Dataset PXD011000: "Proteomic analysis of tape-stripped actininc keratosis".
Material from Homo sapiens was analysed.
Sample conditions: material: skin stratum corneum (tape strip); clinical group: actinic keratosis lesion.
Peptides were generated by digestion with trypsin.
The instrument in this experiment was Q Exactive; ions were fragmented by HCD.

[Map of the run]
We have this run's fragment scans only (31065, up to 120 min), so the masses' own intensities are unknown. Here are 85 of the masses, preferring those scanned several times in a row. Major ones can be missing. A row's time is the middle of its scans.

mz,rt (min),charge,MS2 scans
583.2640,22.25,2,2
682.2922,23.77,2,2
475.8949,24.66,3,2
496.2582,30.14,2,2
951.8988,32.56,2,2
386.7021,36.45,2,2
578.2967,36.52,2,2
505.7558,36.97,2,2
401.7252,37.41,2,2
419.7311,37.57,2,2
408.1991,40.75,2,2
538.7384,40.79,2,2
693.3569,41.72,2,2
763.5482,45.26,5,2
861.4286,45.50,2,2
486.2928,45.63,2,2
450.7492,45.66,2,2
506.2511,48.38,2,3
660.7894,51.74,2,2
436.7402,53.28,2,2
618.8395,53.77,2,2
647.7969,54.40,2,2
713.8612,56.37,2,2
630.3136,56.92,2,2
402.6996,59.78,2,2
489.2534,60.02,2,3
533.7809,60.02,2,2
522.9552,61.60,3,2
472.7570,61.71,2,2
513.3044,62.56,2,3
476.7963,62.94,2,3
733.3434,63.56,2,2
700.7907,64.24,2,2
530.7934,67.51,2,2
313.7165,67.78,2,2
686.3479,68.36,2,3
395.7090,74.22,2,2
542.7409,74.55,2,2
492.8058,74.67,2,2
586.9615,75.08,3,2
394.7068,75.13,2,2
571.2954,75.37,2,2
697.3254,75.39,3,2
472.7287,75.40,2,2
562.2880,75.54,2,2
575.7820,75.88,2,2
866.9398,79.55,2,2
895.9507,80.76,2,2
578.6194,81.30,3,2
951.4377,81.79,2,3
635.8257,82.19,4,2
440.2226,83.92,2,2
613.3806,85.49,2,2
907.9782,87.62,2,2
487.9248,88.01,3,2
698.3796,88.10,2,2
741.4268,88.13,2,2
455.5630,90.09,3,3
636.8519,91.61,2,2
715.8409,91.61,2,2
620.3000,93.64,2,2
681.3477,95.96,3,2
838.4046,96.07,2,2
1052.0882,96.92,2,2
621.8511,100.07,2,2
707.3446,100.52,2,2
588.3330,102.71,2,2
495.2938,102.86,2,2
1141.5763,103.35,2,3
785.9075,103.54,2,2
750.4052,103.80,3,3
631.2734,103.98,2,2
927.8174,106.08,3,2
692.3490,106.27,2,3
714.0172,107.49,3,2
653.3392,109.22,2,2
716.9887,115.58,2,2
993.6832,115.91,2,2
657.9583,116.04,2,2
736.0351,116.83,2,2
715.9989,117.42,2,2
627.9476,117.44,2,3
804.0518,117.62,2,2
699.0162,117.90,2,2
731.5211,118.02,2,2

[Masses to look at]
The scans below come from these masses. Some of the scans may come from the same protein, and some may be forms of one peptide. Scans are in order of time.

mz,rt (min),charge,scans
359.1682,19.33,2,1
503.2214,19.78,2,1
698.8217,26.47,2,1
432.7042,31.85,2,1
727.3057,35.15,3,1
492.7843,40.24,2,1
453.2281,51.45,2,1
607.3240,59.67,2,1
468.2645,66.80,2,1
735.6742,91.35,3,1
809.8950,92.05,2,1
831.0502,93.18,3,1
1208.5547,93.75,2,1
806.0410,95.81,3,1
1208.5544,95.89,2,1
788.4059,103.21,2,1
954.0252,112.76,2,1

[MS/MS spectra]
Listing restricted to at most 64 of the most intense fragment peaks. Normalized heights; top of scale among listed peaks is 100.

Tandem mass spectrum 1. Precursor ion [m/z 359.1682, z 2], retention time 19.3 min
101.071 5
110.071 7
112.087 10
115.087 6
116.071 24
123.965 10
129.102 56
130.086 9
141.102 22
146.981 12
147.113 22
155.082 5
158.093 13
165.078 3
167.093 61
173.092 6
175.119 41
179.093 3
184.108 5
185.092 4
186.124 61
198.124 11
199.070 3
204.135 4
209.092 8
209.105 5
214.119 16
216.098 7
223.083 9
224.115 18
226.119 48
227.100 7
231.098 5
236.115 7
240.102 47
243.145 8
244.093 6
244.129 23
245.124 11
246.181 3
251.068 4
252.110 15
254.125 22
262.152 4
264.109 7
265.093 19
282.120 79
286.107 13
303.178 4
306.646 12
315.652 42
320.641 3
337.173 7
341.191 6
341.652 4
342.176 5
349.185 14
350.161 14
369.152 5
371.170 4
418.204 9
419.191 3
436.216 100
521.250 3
Labelled peaks: 110.071 = imm. H; 112.087 = imm. R-NH3; 167.093 = a2; 245.124 = y2-NH3; 254.125 = a3; 262.152 = y2; 264.109 = b3-H2O; 282.120 = b3; 306.646 = b6++; 349.185 = y3; 350.161 = precursor-H2O++; 369.152 = b4; 418.204 = y4-H2O; 419.191 = y4-NH3; 436.216 = y4
Interpretation: HGSSSRS
Conf.: 0.75
Protein: Hornerin (HRNR, Q86YZ3), if the peptide is right

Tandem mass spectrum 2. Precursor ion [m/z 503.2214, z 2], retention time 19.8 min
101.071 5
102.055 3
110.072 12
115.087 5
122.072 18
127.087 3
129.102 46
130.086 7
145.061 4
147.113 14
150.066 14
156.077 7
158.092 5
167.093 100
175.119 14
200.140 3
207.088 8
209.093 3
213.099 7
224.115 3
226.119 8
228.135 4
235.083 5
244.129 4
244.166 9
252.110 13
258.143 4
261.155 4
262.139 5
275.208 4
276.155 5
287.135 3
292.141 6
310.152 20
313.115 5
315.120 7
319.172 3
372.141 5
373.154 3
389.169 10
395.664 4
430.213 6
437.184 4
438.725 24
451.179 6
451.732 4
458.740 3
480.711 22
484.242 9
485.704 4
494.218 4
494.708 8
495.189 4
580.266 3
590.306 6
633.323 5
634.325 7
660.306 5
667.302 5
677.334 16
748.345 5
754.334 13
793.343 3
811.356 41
Labelled peaks: 110.072 = imm. H; 158.092 = y1-NH3; 167.093 = a1; 175.119 = y1; 224.115 = a2; 252.110 = b2; 494.218 = precursor-H2O++; 494.708 = precursor-NH3++; 580.266 = y6; 667.302 = y7; 754.334 = y8; 793.343 = y9-H2O; 811.356 = y9
Interpretation: H[+57.0215]GSSSGSSSR
Conf.: 0.60
Competing matches: [+57.0215]-HGSSSGSSSR, probability 0.30
Protein: Hornerin (HRNR, Q86YZ3)

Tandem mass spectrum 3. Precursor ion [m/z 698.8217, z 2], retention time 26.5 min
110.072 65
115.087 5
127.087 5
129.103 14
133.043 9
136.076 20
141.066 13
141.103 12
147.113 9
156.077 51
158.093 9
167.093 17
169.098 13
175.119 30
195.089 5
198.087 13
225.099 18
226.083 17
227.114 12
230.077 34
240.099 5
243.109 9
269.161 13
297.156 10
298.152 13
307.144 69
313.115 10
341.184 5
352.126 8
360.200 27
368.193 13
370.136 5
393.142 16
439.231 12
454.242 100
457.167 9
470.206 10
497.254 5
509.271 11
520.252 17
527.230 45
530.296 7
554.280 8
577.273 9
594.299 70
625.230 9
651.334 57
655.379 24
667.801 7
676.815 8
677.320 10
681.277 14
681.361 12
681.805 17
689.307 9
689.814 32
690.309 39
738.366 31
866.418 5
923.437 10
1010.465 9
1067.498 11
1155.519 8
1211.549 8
Labelled peaks: 110.072 = imm. H; 158.093 = a1; 175.119 = y1; 225.099 = b2-H2O; 226.083 = b2-NH3; 243.109 = b2; 313.115 = b3-NH3; 360.200 = y3; 370.136 = b4-NH3; 457.167 = b5-NH3; 497.254 = y4; 554.280 = y5; 651.334 = y6; 689.814 = precursor-H2O++; 690.309 = precursor-NH3++; 738.366 = y7; 866.418 = y8; 923.437 = y9; 1010.465 = y10; 1067.498 = y11; 1211.549 = y13
Interpretation: [+57.0215]-QGSGSGQSPGHGQR
Conf.: 0.60
Protein: Hornerin (HRNR, Q86YZ3), if the peptide is right

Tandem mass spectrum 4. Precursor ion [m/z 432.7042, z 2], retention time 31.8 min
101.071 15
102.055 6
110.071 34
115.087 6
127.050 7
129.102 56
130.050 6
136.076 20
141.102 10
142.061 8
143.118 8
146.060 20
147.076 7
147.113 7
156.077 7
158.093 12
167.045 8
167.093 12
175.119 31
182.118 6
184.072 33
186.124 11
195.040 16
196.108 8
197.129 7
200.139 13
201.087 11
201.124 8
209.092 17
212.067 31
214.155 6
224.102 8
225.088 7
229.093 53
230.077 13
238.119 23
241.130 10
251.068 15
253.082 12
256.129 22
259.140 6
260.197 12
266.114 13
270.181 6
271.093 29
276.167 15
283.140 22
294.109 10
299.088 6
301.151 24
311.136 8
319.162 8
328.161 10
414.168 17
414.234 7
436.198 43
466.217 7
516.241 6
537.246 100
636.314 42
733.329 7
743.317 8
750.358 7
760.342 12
Labelled peaks: 158.093 = y1-NH3; 175.119 = y1; 212.067 = b2-NH3; 229.093 = b2; 259.140 = y2-NH3; 276.167 = y2; 311.136 = b3-NH3; 328.161 = b3; 436.198 = y3; 537.246 = y4; 636.314 = y5; 733.329 = y6-NH3; 750.358 = y6
Interpretation: NNVTC[+57.0215]TR
Conf.: 0.99
Protein: Fatty acid-binding protein 5 (FABP5, Q01469)

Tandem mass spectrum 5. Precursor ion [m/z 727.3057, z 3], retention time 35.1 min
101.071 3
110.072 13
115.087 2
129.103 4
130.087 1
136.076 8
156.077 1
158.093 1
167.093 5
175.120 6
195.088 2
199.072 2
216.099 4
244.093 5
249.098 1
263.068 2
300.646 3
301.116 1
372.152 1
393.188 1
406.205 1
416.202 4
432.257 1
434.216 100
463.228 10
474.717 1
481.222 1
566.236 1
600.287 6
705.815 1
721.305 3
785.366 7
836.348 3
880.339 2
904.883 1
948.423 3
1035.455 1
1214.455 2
Labelled peaks: 101.071 = imm. Q; 110.072 = imm. H; 136.076 = imm. Y; 158.093 = y1-NH3; 175.120 = y1; 216.099 = a2; 244.093 = b2; 300.646 = y6++; 372.152 = b3; 393.188 = y8++; 406.205 = y4; 463.228 = y5; 474.717 = y9++; 566.236 = b5; 600.287 = y6; 721.305 = precursor-H2O+++; 785.366 = y8; 836.348 = y18++; 904.883 = y19++; 948.423 = y9; 1035.455 = y10; 1214.455 = b13-H2O
Interpretation: [+57.0215]-GEQHGSSSGSSSSYGQHGSGSR
Conf.: 0.70
Protein: Hornerin (HRNR, Q86YZ3), if the peptide is right

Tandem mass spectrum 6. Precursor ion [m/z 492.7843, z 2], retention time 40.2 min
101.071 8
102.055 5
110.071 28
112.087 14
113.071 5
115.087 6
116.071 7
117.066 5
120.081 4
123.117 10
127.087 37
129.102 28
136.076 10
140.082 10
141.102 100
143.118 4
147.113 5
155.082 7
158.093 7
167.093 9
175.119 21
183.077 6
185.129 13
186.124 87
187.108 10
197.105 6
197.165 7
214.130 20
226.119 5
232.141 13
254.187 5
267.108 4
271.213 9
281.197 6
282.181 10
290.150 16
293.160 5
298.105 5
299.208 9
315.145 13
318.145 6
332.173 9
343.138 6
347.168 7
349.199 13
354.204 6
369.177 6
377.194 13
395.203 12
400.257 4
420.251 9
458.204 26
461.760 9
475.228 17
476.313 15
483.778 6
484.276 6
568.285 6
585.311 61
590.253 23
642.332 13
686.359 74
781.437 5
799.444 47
Labelled peaks: 101.071 = imm. Q; 112.087 = imm. R-NH3; 158.093 = y1-NH3; 175.119 = y1; 186.124 = b1; 271.213 = a2; 281.197 = b2-H2O; 282.181 = b2-NH3; 293.160 = y5++; 299.208 = b2; 400.257 = b3; 483.778 = precursor-H2O++; 484.276 = precursor-H2O++ 13C; 568.285 = y5-NH3; 585.311 = y5; 686.359 = y6; 781.437 = y7-H2O; 799.444 = y7
Interpretation: [+57.0215]-KLTPQGQR
Conf.: 0.85
Protein: Small ribosomal subunit protein eS19 (RPS19, P39019)

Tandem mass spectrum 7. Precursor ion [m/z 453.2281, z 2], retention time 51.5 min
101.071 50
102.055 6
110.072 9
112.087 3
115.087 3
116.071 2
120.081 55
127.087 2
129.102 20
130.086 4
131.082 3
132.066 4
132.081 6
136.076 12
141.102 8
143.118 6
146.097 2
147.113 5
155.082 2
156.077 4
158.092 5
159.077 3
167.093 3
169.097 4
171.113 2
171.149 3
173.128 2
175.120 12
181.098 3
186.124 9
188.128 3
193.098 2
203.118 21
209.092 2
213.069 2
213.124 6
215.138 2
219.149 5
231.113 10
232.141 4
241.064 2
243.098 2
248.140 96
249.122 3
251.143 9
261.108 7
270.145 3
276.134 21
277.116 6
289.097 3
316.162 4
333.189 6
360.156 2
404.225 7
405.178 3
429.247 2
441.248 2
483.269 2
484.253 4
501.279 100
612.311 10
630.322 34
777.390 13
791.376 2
Labelled peaks: 101.071 = a1; 102.055 = imm. E; 112.087 = imm. R-NH3; 120.081 = imm. F; 131.082 = internal TG-CO; 141.102 = internal PA-CO; 158.092 = y1-NH3; 159.077 = internal TG; 169.097 = internal PA; 175.120 = y1; 232.141 = y2; 248.140 = a2; 251.143 = y5++; 270.145 = internal PAT; 276.134 = b2; 316.162 = y3-NH3; 333.189 = y3; 404.225 = y4; 405.178 = b3; 483.269 = y5-H2O; 484.253 = y5-NH3; 501.279 = y5; 612.311 = y6-H2O; 630.322 = y6; 777.390 = y7
Interpretation: [+57.0215]-AFEPATGR
Conf.: 0.85
Protein: 4-trimethylaminobutyraldehyde dehydrogenase (ALDH9A1, P49189)

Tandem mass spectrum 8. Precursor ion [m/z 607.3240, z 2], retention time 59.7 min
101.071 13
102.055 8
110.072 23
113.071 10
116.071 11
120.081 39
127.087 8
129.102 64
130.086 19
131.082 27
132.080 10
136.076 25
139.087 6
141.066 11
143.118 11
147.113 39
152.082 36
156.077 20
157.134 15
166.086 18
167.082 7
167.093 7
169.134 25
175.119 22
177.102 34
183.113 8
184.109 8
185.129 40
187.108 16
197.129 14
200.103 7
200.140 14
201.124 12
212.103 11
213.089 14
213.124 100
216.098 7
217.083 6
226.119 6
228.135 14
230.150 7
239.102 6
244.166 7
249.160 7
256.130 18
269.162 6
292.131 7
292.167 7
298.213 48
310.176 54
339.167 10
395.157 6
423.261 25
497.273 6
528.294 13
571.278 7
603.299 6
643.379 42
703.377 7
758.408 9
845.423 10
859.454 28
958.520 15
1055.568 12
Labelled peaks: 129.102 = y1-H2O; 130.086 = y1-NH3; 131.082 = a1; 147.113 = y1; 228.135 = a2; 256.130 = b2; 497.273 = internal PATGAV; 528.294 = y11++; 571.278 = b5; 643.379 = y7; 758.408 = y8; 859.454 = y9; 958.520 = y10; 1055.568 = y11
Interpretation: [+57.0215]-TPVTDPATGAVK
Conf.: 0.80
Protein: Very long-chain specific acyl-CoA dehydrogenase, mitochondrial (ACADVL, P49748), if the peptide is right

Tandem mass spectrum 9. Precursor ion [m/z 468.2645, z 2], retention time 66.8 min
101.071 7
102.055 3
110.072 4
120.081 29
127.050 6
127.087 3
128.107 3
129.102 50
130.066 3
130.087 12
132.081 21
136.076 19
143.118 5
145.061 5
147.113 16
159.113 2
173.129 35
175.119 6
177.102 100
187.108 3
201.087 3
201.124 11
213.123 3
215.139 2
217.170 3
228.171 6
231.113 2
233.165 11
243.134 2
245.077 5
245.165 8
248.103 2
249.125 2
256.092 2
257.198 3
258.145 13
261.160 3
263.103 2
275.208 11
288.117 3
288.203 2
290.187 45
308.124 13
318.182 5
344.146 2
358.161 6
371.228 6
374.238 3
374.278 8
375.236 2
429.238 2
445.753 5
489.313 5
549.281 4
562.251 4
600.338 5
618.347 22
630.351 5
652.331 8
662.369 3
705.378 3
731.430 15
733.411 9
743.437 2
Labelled peaks: 102.055 = imm. E; 120.081 = imm. F; 129.102 = y1-H2O; 130.087 = y1-NH3; 147.113 = y1; 177.102 = a1; 215.139 = internal LE-CO; 228.171 = internal VK; 243.134 = internal LE; 245.077 = internal ED; 257.198 = y2-H2O; 275.208 = y2; 290.187 = a2; 318.182 = b2; 344.146 = internal EDV; 358.161 = internal LED; 374.278 = y3; 562.251 = b4; 600.338 = y5-H2O; 618.347 = y5; 731.430 = y6
Interpretation: [+57.0215]-FLEDVKK
Conf.: 0.85
Protein: Alpha-1-antitrypsin (SERPINA1, P01009)

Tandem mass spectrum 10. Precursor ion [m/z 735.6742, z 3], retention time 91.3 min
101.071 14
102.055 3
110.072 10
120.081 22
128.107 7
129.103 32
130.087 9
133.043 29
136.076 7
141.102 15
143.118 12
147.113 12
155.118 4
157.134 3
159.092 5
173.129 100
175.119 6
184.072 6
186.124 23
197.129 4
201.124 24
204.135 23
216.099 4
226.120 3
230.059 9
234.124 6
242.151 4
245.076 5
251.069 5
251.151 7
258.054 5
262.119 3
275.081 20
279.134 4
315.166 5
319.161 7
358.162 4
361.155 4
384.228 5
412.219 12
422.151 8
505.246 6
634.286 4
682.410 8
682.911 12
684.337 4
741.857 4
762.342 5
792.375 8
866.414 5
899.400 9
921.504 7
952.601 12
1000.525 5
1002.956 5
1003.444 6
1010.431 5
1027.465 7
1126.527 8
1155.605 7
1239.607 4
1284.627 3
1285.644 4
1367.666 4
Labelled peaks: 101.071 = imm. Q; 102.055 = imm. E; 110.072 = imm. H; 120.081 = imm. F; 129.103 = y1-H2O; 130.087 = y1-NH3; 133.043 = imm. C(cam); 147.113 = y1; 159.092 = imm. W; 173.129 = a2; 186.124 = y2-H2O; 201.124 = b2; 204.135 = y2; 234.124 = internal NF-CO; 242.151 = internal GAL; 262.119 = internal NF; 275.081 = internal C[+57.0215]N; 319.161 = y3; 361.155 = b3; 422.151 = internal C[+57.0215]NF; 505.246 = y4; 634.286 = y5; 684.337 = y12++; 741.857 = y13++; 762.342 = y6; 792.375 = y14++; 899.400 = y7; 1002.956 = y17++; 1010.431 = y8-NH3; 1027.465 = y8; 1126.527 = y9; 1239.607 = y10; 1367.666 = y12
Interpretation: TVC[+57.0215]NFTDGALVQHQEWDGK
Conf.: 0.99
Protein: Fatty acid-binding protein 5 (FABP5, Q01469) (or a close relative)

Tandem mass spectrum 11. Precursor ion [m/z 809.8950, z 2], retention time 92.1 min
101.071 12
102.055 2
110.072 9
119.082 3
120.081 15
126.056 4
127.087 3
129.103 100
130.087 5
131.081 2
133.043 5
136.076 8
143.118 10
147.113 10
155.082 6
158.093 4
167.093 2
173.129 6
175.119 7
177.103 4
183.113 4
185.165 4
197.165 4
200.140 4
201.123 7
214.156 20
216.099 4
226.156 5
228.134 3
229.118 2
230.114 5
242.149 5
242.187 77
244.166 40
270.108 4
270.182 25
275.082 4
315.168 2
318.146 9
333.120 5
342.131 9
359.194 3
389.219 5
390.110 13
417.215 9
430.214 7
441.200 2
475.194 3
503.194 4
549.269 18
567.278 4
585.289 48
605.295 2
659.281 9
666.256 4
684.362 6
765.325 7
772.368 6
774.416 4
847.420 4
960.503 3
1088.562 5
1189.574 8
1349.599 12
Labelled peaks: 102.055 = imm. E; 129.103 = a1; 130.087 = y1-NH3; 133.043 = imm. C(cam); 136.076 = imm. Y; 147.113 = y1; 201.123 = internal DI-CO; 226.156 = y2-H2O; 229.118 = internal DI; 242.187 = a2; 244.166 = y2; 270.182 = b2; 275.082 = internal C[+57.0215]GG; 342.131 = internal PED; 359.194 = y3; 390.110 = internal C[+57.0215]GGD; 430.214 = b3; 441.200 = internal VPED; 567.278 = y5-H2O; 585.289 = y5; 659.281 = b6; 684.362 = y6; 772.368 = b7; 847.420 = y7; 960.503 = y8; 1189.574 = y11; 1349.599 = y12
Interpretation: [+57.0215]-VLC[+57.0215]GGDIYVPEDPK
Conf.: 0.75
Protein: 4-trimethylaminobutyraldehyde dehydrogenase (ALDH9A1, P49189), if the peptide is right

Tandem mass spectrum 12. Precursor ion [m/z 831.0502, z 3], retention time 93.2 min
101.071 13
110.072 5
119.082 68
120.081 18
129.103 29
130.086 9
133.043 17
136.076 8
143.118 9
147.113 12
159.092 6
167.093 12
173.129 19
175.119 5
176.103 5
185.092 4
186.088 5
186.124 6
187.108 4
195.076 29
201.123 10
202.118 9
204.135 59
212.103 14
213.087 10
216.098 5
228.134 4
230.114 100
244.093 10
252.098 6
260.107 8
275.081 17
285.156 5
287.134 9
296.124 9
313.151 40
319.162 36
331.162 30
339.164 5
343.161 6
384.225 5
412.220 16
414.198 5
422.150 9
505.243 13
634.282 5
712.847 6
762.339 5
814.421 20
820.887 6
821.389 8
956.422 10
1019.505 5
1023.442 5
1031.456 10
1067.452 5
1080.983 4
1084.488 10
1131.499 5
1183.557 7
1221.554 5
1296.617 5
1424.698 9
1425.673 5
Compared with scan 10, the neutral mass is about 286.13 Da heavier. The peaks in common include that scan's y1, y2, y3, y4, y5 and y6.
Labelled peaks: 101.071 = imm. Q; 110.072 = imm. H; 120.081 = imm. F; 129.103 = y1-H2O; 130.086 = y1-NH3; 133.043 = imm. C(cam); 147.113 = y1; 159.092 = imm. W; 173.129 = internal TV-CO; 186.124 = y2-H2O; 187.108 = y2-NH3; 201.123 = internal TV; 202.118 = a2; 204.135 = y2; 212.103 = b2-H2O; 213.087 = b2-NH3; 228.134 = internal VQ; 230.114 = b2; 244.093 = internal DGA; 260.107 = internal VC[+57.0215]; 275.081 = internal C[+57.0215]N; 313.151 = b3-H2O; 319.162 = y3; 331.162 = b3; 412.220 = b4-H2O; 422.150 = internal C[+57.0215]NF; 505.243 = y4; 634.282 = y5; 712.847 = y12++; 762.339 = y6; 820.887 = y14++; 821.389 = y14++ 13C; 956.422 = y7; 1031.456 = y17++; 1067.452 = b9; 1080.983 = y18++; 1084.488 = y8; 1131.499 = y19++; 1183.557 = y9; 1296.617 = y10; 1424.698 = y12
Interpretation: TQTVC[+57.0215]NFTDGALVQH[+57.0215]QEWDGK
Conf.: 0.90
Protein: Fatty acid-binding protein 5 (FABP5, Q01469) (or a close relative)

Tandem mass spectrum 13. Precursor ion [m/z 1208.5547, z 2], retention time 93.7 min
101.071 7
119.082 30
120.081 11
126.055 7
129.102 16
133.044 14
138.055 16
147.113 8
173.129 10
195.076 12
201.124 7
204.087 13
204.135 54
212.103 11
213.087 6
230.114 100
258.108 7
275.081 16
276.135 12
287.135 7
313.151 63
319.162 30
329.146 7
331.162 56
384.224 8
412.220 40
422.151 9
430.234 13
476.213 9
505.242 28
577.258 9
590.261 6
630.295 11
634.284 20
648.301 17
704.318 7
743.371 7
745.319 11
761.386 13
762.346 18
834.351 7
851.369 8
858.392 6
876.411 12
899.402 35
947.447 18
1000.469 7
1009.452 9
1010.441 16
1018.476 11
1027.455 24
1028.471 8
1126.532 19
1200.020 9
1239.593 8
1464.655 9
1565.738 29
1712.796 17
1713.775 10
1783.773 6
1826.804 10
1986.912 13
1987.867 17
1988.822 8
Relative to scan 12, the neutral mass is about 75.03 Da lighter. The peaks in common include scan 12's b2, b3, y1, y2, y3, y4, y5 and y6.
Labelled peaks: 101.071 = imm. Q; 120.081 = imm. F; 129.102 = y1-H2O; 133.044 = imm. C(cam); 147.113 = y1; 173.129 = internal TV-CO; 201.124 = internal TV; 204.135 = y2; 212.103 = b2-H2O; 213.087 = b2-NH3; 230.114 = b2; 258.108 = internal QE; 275.081 = internal C[+57.0215]N; 313.151 = b3-H2O; 319.162 = y3; 331.162 = b3; 412.220 = b4-H2O; 422.151 = internal C[+57.0215]NF; 430.234 = b4; 505.242 = y4; 590.261 = b5; 634.284 = y5; 745.319 = y6-NH3; 762.346 = y6; 834.351 = b7-NH3; 851.369 = b7; 899.402 = y7; 1009.452 = y8-H2O; 1010.441 = y8-NH3; 1027.455 = y8; 1126.532 = y9; 1565.738 = y14; 1712.796 = y15
Interpretation: TQTVC[+57.0215]NFTD[-18.0106]GALVQHQEWDGK
Conf.: 0.75
Competing matches: TQTVC[+57.0215]NFT[-18.0106]DGALVQHQEWDGK, probability 0.15
Protein: Fatty acid-binding protein 5 (FABP5, Q01469) (or a close relative)

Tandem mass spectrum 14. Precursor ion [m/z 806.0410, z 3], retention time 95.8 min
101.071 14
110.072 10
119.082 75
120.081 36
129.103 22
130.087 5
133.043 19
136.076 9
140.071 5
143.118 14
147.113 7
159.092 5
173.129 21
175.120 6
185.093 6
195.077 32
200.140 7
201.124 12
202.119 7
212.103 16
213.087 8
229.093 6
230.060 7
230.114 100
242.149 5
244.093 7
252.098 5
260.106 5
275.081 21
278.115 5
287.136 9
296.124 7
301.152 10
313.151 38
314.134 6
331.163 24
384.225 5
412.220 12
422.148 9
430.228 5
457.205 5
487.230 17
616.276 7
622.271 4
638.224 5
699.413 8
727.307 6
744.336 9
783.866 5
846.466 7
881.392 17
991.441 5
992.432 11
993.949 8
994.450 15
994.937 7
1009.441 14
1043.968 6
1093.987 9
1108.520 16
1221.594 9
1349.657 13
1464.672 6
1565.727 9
Against scan 12, this peptide measures about 75.03 Da lighter. Recurring here: scan 12's b2, b3 and y1. Moved by the same mass: that scan's y7 to 881.392, y8 to 1009.441, y9 to 1108.520, y10 to 1221.594, y12 to 1349.657.
Labelled peaks: 101.071 = imm. Q; 110.072 = imm. H; 120.081 = imm. F; 129.103 = y1-H2O; 130.087 = y1-NH3; 133.043 = imm. C(cam); 147.113 = y1; 159.092 = imm. W; 173.129 = internal TV-CO; 201.124 = internal TV; 202.119 = a2; 212.103 = b2-H2O; 213.087 = b2-NH3; 230.114 = b2; 242.149 = internal GAL; 244.093 = internal DGA; 260.106 = internal VC[+57.0215]; 275.081 = internal C[+57.0215]N; 301.152 = y3; 313.151 = b3-H2O; 314.134 = b3-NH3; 331.163 = b3; 412.220 = b4-H2O; 422.148 = internal C[+57.0215]NF; 430.228 = b4; 487.230 = y4; 616.276 = y5; 727.307 = y6-NH3; 744.336 = y6; 881.392 = y7; 991.441 = y8-H2O; 992.432 = y8-NH3; 993.949 = y17++; 994.450 = y17++ 13C; 1009.441 = y8; 1093.987 = y19++; 1108.520 = y9; 1221.594 = y10; 1349.657 = y12; 1464.672 = y13; 1565.727 = y14
Interpretation: TQTVC[+57.0215]NFTDGALVQHQEWD[-18.0106]GK
Conf.: 0.85
Protein: Fatty acid-binding protein 5 (FABP5, Q01469) (or a close relative)

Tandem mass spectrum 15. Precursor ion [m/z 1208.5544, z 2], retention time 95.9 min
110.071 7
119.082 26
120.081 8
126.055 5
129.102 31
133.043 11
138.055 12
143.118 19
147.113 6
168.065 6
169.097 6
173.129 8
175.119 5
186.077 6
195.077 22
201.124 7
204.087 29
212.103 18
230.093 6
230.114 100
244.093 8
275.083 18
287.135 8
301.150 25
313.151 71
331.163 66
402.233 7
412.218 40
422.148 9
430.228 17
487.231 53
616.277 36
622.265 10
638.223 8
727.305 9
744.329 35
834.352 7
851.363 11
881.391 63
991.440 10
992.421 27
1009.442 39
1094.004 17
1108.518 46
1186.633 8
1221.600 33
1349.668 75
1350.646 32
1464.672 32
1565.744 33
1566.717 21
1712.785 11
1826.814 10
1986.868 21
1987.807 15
Same neutral mass as scan 14, in a different charge state and at about the same time. The peaks in common include that scan's y7, y8, y9, y10, y12, y13, y14 and y19++.
Labelled peaks: 110.071 = imm. H; 120.081 = imm. F; 129.102 = y1-H2O; 133.043 = imm. C(cam); 147.113 = y1; 173.129 = internal TV-CO; 201.124 = internal TV; 212.103 = b2-H2O; 230.114 = b2; 244.093 = internal DGA; 275.083 = internal C[+57.0215]N; 301.150 = y3; 313.151 = b3-H2O; 331.163 = b3; 402.233 = a4; 412.218 = b4-H2O; 422.148 = internal C[+57.0215]NF; 430.228 = b4; 487.231 = y4; 616.277 = y5; 727.305 = y6-NH3; 744.329 = y6; 834.352 = b7-NH3; 851.363 = b7; 881.391 = y7; 991.440 = y8-H2O; 992.421 = y8-NH3; 1009.442 = y8; 1094.004 = y19++; 1108.518 = y9; 1221.600 = y10; 1349.668 = y12; 1464.672 = y13; 1565.744 = y14; 1712.785 = y15; 1826.814 = y16; 1986.868 = y17
Interpretation: TQTVC[+57.0215]NFTDGALVQHQEWD[-18.0106]GK
Conf.: 0.85
Protein: Fatty acid-binding protein 5 (FABP5, Q01469) (or a close relative)

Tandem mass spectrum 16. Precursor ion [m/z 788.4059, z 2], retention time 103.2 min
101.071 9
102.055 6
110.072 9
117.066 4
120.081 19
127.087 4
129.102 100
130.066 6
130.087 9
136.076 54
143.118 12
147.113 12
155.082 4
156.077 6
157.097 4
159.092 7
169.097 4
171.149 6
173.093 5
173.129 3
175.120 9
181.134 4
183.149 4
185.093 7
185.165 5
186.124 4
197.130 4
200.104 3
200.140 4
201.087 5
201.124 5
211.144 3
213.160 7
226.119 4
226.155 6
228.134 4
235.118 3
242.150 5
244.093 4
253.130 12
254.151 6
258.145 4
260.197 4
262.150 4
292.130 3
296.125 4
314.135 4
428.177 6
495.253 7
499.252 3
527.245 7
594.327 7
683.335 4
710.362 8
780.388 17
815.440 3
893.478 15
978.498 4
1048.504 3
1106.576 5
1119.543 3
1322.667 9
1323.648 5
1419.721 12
Labelled peaks: 102.055 = imm. E; 120.081 = imm. F; 129.102 = a1; 130.087 = y1-NH3; 147.113 = y1; 157.097 = b1; 185.093 = internal PS; 185.165 = internal VL-CO; 213.160 = internal VL; 226.155 = a2; 244.093 = internal EN; 254.151 = b2; 292.130 = internal SGF; 296.125 = internal PSE-H2O; 314.135 = internal PSE; 428.177 = internal PSEN; 495.253 = y5; 527.245 = internal PSENV; 594.327 = y6; 683.335 = b6; 710.362 = y14++; 780.388 = y8; 893.478 = y9; 1106.576 = y11; 1322.667 = y13; 1419.721 = y14
Interpretation: [+57.0215]-VPSENVLGEVGSGFK
Conf.: 0.90
Protein: Very long-chain specific acyl-CoA dehydrogenase, mitochondrial (ACADVL, P49748)

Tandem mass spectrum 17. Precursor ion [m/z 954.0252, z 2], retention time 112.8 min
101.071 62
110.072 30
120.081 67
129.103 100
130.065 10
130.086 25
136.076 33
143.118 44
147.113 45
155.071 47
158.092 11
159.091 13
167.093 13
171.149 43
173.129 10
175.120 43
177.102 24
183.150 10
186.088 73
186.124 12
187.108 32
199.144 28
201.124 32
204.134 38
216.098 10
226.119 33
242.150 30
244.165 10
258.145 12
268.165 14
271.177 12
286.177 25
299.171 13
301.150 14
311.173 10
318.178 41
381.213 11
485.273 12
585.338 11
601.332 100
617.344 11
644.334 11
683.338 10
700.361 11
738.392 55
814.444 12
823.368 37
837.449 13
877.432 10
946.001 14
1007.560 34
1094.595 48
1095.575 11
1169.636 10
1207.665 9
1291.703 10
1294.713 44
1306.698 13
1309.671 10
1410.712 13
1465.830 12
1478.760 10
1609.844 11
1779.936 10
Labelled peaks: 101.071 = a1; 110.072 = imm. H; 158.092 = a2; 175.120 = y1; 186.088 = b2; 258.145 = internal LGS; 271.177 = a3; 299.171 = b3; 601.332 = y5; 700.361 = b8; 738.392 = y6; 814.444 = b17-H2O++; 837.449 = y7; 1007.560 = y9; 1094.595 = y10; 1169.636 = b13; 1207.665 = y11; 1294.713 = y12; 1306.698 = b14
Interpretation: [+57.0215]-AGLGSGLSLSGLVHPELSR
Conf.: 0.30
Protein: Very long-chain specific acyl-CoA dehydrogenase, mitochondrial (ACADVL, P49748), if the peptide is right

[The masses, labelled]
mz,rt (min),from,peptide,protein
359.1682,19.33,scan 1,HGSSSRS (uncertain),"HRNR, if the peptide is right"
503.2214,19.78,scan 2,H[+57.0215]GSSSGSSSR (site uncertain),HRNR
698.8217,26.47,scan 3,[+57.0215]-QGSGSGQSPGHGQR (uncertain),"HRNR, if the peptide is right"
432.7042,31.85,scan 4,NNVTC[+57.0215]TR,FABP5
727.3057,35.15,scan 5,[+57.0215]-GEQHGSSSGSSSSYGQHGSGSR (uncertain),"HRNR, if the peptide is right"
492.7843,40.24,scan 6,[+57.0215]-KLTPQGQR,RPS19
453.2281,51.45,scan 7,[+57.0215]-AFEPATGR,ALDH9A1
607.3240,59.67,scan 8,[+57.0215]-TPVTDPATGAVK (uncertain),"ACADVL, if the peptide is right"
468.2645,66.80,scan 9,[+57.0215]-FLEDVKK,SERPINA1
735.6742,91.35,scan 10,TVC[+57.0215]NFTDGALVQHQEWDGK,FABP5 (or a close relative)
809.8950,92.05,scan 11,[+57.0215]-VLC[+57.0215]GGDIYVPEDPK (uncertain),"ALDH9A1, if the peptide is right"
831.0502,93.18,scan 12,TQTVC[+57.0215]NFTDGALVQH[+57.0215]QEWDGK,FABP5 (or a close relative)
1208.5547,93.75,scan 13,TQTVC[+57.0215]NFTD[-18.0106]GALVQHQEWDGK (site uncertain),FABP5 (or a close relative)
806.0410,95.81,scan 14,TQTVC[+57.0215]NFTDGALVQHQEWD[-18.0106]GK,FABP5 (or a close relative)
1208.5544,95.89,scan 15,TQTVC[+57.0215]NFTDGALVQHQEWD[-18.0106]GK,FABP5 (or a close relative)
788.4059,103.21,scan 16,[+57.0215]-VPSENVLGEVGSGFK,ACADVL
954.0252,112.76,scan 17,[+57.0215]-AGLGSGLSLSGLVHPELSR (only a guess),"ACADVL, if the peptide is right"

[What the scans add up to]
- Scans 4, 10, 12, 13, 14 and 15: 3 peptides of Fatty acid-binding protein 5 (FABP5, Q01469). These scans cover residues 83-103 and 123-129 of its 135 residues. 2 of the peptides could also come from a close relative.